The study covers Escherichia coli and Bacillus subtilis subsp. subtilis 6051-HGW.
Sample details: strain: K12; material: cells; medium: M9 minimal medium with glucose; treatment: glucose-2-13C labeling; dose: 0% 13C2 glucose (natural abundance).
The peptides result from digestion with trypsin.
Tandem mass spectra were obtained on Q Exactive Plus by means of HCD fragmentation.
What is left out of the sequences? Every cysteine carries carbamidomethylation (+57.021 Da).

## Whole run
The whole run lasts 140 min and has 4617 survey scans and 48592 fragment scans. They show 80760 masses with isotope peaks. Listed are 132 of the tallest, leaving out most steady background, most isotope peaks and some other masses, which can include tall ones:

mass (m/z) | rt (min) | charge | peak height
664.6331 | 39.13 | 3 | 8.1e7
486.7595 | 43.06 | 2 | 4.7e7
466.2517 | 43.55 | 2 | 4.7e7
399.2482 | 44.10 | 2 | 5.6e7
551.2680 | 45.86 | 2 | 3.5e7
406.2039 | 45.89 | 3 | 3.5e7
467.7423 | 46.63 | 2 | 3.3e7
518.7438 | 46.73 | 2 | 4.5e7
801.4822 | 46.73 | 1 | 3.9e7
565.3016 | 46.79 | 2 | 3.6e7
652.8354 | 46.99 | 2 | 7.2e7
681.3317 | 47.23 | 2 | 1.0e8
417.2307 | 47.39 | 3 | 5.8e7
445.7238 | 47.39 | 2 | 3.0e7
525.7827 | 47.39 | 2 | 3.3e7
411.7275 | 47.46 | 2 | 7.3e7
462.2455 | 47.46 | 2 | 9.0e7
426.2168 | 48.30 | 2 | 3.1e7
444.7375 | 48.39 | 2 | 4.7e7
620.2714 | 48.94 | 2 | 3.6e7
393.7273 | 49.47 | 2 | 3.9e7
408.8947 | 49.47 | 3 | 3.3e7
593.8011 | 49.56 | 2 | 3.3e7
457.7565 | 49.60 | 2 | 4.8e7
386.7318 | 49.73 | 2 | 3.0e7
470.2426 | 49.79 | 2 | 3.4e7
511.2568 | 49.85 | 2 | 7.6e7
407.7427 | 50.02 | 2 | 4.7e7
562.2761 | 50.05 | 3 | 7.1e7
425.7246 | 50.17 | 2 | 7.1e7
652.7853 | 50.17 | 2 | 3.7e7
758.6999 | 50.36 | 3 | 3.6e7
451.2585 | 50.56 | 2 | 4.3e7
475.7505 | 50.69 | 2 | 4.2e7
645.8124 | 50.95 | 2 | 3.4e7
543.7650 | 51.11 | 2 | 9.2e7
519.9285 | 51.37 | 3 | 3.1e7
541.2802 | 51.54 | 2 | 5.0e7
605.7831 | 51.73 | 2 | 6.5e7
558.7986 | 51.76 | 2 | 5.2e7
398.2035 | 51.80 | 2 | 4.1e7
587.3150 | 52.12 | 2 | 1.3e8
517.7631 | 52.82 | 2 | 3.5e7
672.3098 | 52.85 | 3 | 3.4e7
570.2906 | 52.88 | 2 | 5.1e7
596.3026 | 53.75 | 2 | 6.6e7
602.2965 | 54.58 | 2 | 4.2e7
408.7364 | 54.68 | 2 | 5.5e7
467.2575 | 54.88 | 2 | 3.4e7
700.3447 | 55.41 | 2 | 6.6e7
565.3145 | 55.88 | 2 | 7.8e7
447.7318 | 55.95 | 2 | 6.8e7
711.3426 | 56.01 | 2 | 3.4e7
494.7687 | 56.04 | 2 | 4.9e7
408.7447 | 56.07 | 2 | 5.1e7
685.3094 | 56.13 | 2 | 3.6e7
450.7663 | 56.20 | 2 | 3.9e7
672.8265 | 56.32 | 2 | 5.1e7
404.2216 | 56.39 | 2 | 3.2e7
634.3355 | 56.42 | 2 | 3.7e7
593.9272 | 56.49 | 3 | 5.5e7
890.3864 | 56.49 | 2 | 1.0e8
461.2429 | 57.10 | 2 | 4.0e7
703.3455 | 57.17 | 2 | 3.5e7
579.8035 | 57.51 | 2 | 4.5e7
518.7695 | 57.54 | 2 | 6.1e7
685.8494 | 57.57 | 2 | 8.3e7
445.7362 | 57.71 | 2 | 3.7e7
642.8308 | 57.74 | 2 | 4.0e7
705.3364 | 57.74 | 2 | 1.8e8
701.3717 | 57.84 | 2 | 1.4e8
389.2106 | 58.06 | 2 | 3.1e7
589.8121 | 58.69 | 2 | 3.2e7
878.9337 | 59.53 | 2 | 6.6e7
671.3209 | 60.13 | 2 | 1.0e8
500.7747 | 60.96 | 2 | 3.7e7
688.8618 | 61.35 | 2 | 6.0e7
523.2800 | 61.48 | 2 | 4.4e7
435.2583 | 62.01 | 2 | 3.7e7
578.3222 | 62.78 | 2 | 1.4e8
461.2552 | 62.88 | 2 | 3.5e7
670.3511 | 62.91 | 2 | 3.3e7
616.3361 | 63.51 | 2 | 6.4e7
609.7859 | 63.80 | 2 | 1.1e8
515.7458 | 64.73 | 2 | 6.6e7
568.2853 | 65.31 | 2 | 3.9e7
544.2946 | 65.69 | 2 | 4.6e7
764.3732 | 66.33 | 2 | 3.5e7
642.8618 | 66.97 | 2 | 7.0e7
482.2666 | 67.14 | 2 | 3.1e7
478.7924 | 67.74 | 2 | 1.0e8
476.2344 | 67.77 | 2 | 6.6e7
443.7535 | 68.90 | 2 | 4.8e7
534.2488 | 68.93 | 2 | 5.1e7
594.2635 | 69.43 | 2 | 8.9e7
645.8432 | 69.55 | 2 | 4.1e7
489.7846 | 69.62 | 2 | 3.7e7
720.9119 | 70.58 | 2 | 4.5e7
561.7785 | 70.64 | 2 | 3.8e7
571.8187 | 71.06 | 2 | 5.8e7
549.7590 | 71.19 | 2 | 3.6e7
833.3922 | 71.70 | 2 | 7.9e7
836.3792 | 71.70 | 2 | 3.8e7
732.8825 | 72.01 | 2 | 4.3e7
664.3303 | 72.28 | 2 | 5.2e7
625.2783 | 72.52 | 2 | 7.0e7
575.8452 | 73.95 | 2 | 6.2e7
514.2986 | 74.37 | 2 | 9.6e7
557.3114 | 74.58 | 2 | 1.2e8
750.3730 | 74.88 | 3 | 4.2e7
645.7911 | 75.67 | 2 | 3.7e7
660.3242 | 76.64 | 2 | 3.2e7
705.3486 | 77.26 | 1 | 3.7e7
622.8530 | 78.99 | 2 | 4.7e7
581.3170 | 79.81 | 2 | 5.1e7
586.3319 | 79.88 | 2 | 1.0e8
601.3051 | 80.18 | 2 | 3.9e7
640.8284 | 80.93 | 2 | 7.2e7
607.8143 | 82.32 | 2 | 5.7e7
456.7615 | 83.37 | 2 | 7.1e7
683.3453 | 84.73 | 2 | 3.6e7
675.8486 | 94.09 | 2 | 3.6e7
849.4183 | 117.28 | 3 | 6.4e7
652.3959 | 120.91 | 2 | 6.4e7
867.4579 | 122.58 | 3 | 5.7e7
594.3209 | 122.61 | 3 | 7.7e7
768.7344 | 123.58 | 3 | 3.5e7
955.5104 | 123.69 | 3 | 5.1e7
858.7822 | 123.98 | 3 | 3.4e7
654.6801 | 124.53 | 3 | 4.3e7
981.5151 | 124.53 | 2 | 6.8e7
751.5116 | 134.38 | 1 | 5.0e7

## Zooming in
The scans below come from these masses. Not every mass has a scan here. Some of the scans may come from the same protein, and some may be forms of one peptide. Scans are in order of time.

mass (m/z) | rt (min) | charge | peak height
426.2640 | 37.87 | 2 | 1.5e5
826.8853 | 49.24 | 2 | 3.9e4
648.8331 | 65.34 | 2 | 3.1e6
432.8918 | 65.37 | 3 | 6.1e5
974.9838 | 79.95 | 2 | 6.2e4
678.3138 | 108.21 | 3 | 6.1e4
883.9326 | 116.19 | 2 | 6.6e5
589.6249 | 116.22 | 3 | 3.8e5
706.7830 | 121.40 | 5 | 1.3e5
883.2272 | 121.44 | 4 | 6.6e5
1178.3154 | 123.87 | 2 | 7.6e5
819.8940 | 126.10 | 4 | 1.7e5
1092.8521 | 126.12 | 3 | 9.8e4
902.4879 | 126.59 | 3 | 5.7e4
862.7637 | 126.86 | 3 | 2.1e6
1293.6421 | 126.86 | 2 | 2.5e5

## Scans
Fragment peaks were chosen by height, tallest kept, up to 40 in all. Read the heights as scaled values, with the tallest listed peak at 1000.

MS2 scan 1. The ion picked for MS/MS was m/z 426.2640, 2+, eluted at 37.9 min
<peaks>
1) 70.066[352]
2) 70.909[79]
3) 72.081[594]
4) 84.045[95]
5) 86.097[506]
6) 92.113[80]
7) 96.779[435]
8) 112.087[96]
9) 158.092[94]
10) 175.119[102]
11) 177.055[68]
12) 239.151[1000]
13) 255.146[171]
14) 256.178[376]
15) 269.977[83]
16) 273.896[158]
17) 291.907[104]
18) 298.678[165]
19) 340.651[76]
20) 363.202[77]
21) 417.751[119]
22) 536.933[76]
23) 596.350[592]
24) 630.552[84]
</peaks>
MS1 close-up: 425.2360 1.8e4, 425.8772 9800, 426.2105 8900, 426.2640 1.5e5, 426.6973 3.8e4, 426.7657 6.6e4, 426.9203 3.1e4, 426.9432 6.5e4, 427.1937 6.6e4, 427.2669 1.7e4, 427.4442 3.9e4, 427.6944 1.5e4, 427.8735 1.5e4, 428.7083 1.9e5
Peak annotations:
immonium P 70.07
immonium V 72.08
immonium Q-NH3 84.05
immonium R-NH3 112.09
y1-NH3 158.09
y1 175.12
b2-NH3 239.15
y2-NH3 255.15
b2 256.18
y5^2 298.68
parent-NH3^2 417.75
y5 596.35
Candidate peptides:
* VRPVQPR [moderate, 65%]

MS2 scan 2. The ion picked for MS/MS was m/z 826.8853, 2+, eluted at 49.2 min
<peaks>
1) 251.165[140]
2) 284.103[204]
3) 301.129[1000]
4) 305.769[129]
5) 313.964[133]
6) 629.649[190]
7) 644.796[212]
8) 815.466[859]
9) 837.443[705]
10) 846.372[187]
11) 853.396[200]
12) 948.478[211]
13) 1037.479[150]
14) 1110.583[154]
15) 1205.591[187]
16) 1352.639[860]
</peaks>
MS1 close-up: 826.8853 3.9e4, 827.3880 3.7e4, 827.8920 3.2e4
Peak annotations:
b2 301.13
y9 948.48
y11 1205.59
y12 1352.64
Candidate peptides:
* YHFEQSSTTTQPAR [low, 60%]

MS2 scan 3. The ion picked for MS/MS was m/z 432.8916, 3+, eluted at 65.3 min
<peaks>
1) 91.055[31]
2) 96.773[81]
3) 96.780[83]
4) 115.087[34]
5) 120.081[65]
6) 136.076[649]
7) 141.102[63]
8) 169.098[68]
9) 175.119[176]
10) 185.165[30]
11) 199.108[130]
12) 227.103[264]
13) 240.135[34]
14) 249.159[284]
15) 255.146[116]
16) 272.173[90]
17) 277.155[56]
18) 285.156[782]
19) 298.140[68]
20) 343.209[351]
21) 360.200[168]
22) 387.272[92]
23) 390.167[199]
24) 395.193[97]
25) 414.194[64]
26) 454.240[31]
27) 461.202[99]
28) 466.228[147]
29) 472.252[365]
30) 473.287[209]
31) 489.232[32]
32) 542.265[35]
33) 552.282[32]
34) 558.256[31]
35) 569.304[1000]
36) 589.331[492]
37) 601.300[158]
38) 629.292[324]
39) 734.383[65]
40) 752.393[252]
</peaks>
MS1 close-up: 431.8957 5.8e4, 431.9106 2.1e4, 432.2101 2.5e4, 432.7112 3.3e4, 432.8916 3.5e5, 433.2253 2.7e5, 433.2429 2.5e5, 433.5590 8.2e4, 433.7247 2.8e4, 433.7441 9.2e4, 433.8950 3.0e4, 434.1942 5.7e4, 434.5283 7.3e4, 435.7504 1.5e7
Peak annotations:
immonium Y 136.08
a2 141.10
b2 169.10
y1 175.12
internal PE-CO 199.11
internal PE 227.10
b3 240.14
y2-NH3 255.15
y2 272.17
y5^2 285.16
internal APE 298.14
y3 343.21
internal PEY 390.17
internal PAPE 395.19
y4-H2O 454.24
internal APEY 461.20
b5 466.23
y4 472.25
internal PEYV 489.23
y5-NH3 552.28
internal PAPEY 558.26
y5 569.30
a6 601.30
b6 629.29
Candidate peptides:
* APAPEYVPEAPR [very high, 99%]

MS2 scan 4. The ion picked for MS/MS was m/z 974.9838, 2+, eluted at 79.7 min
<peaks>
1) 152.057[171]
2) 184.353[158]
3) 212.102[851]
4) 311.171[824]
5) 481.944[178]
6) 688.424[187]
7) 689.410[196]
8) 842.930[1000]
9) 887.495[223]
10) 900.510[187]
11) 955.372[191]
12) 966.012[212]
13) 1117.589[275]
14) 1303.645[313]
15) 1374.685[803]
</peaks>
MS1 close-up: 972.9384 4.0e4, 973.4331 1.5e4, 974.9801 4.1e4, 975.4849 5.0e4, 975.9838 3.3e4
Peak annotations:
internal PN 212.10
internal PNV 311.17
y16^2 842.93
y8 887.50
y10 1117.59
y12 1303.65
y13 1374.69
Candidate peptides:
* YTPNVADATEAQIQQATK [high, 90%]

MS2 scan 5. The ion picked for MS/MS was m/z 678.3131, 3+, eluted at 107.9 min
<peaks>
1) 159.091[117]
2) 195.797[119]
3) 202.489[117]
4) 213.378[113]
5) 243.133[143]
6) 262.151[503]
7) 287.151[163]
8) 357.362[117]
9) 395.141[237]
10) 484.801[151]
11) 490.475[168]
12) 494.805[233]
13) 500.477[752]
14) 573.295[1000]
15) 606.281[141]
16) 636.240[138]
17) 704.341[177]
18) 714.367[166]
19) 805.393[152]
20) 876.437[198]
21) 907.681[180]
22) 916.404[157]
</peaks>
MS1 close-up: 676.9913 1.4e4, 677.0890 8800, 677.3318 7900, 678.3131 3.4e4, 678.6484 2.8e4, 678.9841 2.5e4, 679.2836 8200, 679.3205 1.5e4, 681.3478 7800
Peak annotations:
internal LE 243.13
y2 262.15
y5^2 287.15
y5 573.30
y6 704.34
y7 805.39
y8 876.44
Candidate peptides:
* FEHIGDDTLEATMPVDSR [high, 90%]

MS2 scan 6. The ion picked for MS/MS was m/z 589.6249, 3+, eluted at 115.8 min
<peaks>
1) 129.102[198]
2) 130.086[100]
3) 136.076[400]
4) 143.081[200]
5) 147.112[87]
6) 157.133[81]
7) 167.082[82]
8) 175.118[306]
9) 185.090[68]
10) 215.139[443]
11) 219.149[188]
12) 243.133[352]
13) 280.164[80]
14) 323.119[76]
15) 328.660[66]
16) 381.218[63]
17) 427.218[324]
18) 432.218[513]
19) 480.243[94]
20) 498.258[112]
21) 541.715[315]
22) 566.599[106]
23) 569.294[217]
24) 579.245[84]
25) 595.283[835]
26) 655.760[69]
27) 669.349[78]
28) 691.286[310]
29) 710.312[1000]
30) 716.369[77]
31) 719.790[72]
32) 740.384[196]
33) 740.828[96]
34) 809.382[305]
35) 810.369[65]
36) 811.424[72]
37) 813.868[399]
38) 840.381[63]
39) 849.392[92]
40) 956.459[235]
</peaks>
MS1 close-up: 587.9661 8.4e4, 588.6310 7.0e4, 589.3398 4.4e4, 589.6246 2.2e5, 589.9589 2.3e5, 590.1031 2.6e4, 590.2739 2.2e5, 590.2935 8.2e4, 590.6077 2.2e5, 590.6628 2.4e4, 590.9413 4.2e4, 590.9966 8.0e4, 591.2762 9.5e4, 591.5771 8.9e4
Peak annotations:
immonium Y 136.08
internal AA 143.08
y1 175.12
a2 215.14
b2 243.13
b4 427.22
y4 432.22
internal PSLEA 498.26
internal PSLEAA 569.29
y5 595.28
b6 669.35
y6 710.31
b7 740.38
y7 809.38
b8 811.42
y8 956.46
Candidate peptides:
* IEPSLEAAFVDYGAER [very high, 99%]

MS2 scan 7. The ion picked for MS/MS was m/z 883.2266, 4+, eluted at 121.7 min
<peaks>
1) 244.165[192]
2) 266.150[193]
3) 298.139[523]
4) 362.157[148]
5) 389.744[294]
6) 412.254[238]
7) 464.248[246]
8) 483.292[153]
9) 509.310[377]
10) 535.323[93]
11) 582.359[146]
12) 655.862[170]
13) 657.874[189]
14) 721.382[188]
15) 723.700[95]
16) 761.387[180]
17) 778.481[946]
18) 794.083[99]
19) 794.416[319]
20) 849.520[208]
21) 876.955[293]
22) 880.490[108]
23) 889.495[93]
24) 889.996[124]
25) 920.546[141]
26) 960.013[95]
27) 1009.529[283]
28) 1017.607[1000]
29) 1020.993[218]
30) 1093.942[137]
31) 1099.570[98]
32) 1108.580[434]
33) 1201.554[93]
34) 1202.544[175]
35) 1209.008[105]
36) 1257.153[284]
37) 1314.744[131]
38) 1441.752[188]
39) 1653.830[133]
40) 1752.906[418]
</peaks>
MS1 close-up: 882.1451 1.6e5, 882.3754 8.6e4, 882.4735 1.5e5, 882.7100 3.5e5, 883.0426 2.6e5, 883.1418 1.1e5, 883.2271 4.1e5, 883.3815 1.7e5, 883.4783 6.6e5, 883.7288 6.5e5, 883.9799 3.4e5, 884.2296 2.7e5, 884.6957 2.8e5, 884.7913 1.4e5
Peak annotations:
y2 244.17
internal PPA 266.15
internal PAE 298.14
y8^2 389.74
y4 412.25
internal PPAPT 464.25
y5 483.29
y11^2 509.31
internal PAAPVV 535.32
y6 582.36
b12^2 655.86
y14^2 657.87
b13^2 721.38
y8 778.48
y9 849.52
b16^2 876.96
y19-H2O^2 880.49
y19^2 889.50
y19^2 iso1 890.00
b19^2 1009.53
y11 1017.61
b21-H2O^2 1099.57
b21^2 1108.58
b24^2 1257.15
y14 1314.74
b13 1441.75
b15 1653.83
b16 1752.91
Candidate peptides:
* KRPEQPALATFAMPDVPPAPTPAEPAAPVVAPAPK [high, 90%]

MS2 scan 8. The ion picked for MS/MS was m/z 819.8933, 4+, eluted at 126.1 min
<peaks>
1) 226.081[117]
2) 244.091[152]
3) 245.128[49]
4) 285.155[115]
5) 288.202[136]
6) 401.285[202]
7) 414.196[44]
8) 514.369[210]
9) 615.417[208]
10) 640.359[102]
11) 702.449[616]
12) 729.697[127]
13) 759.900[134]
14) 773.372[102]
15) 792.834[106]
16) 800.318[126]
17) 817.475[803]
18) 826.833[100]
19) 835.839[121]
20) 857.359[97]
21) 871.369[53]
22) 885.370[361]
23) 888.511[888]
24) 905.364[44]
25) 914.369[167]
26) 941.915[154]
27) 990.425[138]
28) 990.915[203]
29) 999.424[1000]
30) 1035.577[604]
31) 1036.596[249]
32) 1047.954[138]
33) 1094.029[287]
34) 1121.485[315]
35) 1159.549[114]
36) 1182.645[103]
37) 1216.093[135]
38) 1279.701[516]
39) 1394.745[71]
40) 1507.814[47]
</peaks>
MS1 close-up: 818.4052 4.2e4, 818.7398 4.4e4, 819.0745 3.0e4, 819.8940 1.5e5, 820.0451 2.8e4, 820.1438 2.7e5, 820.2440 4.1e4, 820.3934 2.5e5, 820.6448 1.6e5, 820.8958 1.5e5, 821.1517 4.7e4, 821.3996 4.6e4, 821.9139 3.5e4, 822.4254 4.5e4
Peak annotations:
internal NE-H2O 226.08
internal NE 244.09
internal PF 245.13
b3 285.16
y2 288.20
y3 401.29
b4 414.20
y4 514.37
y5 615.42
y11^2 640.36
y6 702.45
y7 817.48
y8 888.51
y9 1035.58
y20^2 1094.03
y21^2 1159.55
y10 1182.65
y22^2 1216.09
y11 1279.70
y13 1507.81
Candidate peptides:
* GINESDMVLMPDASTAVIDPFFADSTLIIR and a calcium ion in place of two protons (+37.947 Da), position not fixed by the fragments [high, 90%]

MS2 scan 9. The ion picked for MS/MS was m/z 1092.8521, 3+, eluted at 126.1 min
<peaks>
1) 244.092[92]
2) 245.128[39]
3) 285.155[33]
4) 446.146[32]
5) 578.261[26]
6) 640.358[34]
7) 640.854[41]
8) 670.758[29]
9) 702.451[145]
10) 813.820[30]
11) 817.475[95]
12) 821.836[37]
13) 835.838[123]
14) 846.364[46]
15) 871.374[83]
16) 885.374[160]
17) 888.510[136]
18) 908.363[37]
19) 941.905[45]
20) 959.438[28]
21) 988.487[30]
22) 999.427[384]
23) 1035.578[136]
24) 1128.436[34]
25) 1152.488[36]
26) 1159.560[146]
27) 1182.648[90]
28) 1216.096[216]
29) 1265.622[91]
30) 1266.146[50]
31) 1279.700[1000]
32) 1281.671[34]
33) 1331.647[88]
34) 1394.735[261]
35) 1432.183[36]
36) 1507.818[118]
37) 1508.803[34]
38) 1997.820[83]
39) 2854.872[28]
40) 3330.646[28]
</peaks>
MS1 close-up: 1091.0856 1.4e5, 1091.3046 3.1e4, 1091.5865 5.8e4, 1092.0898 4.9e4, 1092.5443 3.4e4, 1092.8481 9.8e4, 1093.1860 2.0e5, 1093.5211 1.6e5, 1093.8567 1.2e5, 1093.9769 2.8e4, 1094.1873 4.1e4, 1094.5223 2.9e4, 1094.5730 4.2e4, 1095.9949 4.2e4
Peak annotations:
internal NE 244.09
internal PF 245.13
b3 285.16
internal PFFAD 578.26
y11^2 640.36
y11^2 iso1 640.85
y6 702.45
y7 817.48
b8 846.36
y8 888.51
b9 959.44
y9 1035.58
y21^2 1159.56
y10 1182.65
y22^2 1216.10
y23^2 1265.62
y11 1279.70
y12 1394.74
y26^2 1432.18
y13 1507.82
b19 1997.82
Candidate peptides:
* GINESDMVLMPDASTAVIDPFFADSTLIIR, carrying a calcium ion in place of two protons (+37.947 Da) at an undetermined site [low, 40%]

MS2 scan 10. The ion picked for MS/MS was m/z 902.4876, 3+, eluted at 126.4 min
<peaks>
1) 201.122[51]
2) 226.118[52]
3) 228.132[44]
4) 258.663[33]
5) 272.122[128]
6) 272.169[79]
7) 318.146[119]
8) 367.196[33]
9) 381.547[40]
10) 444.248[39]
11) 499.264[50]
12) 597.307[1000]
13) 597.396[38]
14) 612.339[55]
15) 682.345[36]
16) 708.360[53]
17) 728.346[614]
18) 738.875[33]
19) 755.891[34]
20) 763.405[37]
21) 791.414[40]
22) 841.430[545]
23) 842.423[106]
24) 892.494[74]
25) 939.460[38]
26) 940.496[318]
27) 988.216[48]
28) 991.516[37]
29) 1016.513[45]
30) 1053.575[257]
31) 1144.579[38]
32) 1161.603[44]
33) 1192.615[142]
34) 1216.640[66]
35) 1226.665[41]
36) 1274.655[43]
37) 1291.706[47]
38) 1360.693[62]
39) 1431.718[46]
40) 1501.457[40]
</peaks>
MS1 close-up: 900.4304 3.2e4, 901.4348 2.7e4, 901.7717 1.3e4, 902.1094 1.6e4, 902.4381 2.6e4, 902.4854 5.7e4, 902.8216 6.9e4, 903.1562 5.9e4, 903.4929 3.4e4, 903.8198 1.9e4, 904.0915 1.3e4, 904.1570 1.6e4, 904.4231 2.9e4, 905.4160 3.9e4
Peak annotations:
internal IS 201.12
y2 272.17
b6 499.26
y5 597.31
b7 612.34
y6 728.35
y7 841.43
y8 940.50
y9 1053.58
b12-NH3 1144.58
b12 1161.60
y10 1216.64
y12 1360.69
y13 1431.72
Candidate peptides:
* GNKGAALTTFISLAGSYLVLMPNNPR [high, 90%]

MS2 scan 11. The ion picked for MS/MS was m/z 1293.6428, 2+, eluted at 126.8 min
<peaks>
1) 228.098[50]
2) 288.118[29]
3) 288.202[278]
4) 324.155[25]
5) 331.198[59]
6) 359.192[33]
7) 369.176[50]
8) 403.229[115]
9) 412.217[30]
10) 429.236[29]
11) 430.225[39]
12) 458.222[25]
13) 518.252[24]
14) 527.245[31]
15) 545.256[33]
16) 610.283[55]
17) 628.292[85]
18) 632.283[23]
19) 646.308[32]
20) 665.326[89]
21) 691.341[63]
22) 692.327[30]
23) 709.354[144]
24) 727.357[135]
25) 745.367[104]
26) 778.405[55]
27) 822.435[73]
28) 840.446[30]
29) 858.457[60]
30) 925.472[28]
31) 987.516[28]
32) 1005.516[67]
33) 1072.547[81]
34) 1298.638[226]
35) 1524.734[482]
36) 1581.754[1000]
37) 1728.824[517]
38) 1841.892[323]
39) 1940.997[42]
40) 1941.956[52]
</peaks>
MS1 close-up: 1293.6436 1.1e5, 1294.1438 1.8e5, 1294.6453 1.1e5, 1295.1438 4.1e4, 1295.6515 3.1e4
Peak annotations:
b3-H2O 228.10
internal ADT 288.12
y2 288.20
internal PEP 324.16
a4 331.20
b4 359.19
y3 403.23
b5-H2O 412.22
internal DTVL 429.24
b5 430.23
y4 518.25
b6-H2O 527.25
b6 545.26
b7-H2O 628.29
b7 646.31
y5 665.33
b8-H2O 727.36
b8 745.37
y6 778.41
b9-H2O 840.45
b9 858.46
y7 925.47
b10-H2O 987.52
b10 1005.52
y8 1072.55
y10 1298.64
y12 1524.73
y13 1581.75
y14 1728.82
y15 1841.89
y16 1941.00
Candidate peptides:
* STGIADTVLFGPEPEFFLFDDIR [very high, 99%]

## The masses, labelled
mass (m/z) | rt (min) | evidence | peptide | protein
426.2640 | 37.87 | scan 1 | VRPVQPR (uncertain) | rne, if the peptide is right
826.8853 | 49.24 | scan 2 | YHFEQSSTTTQPAR (uncertain) | cydA, if the peptide is right
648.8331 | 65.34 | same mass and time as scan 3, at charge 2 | APAPEYVPEAPR | rne
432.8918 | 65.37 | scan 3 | APAPEYVPEAPR | rne
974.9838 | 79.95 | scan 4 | YTPNVADATEAQIQQATK | cydA
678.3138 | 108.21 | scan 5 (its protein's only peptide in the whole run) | FEHIGDDTLEATMPVDSR | menI (rests on one peptide)
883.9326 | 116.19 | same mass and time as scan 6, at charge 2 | IEPSLEAAFVDYGAER | rne
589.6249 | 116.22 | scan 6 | IEPSLEAAFVDYGAER | rne
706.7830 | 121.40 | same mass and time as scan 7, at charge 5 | KRPEQPALATFAMPDVPPAPTPAEPAAPVVAPAPK | rne
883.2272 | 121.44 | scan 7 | KRPEQPALATFAMPDVPPAPTPAEPAAPVVAPAPK | rne
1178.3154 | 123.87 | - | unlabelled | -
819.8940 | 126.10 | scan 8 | GINESDMVLMPDASTAVIDPFFADSTLIIR plus a calcium ion in place of two protons (+37.947 Da), site not determined | glnA
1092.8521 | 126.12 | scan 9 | GINESDMVLMPDASTAVIDPFFADSTLIIR plus a calcium ion in place of two protons (+37.947 Da), site not determined (only a guess) | glnA, if the peptide is right
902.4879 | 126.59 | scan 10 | GNKGAALTTFISLAGSYLVLMPNNPR | rne
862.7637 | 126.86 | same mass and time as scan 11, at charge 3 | STGIADTVLFGPEPEFFLFDDIR | glnA
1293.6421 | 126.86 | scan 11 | STGIADTVLFGPEPEFFLFDDIR | glnA

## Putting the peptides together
- Scans 3, 6, 7 and 10: 4 peptides of Ribonuclease E (rne, P21513). These scans cover residues 49-64, 110-135, 522-556 and 1013-1024 of its 1061 residues. Scan 1 may belong here too.
- Scans 8 and 11: 2 peptides of Glutamine synthetase (glnA, P0A9C7). These scans cover residues 60-89 and 118-140 of its 469 residues. Scan 9 may belong here too.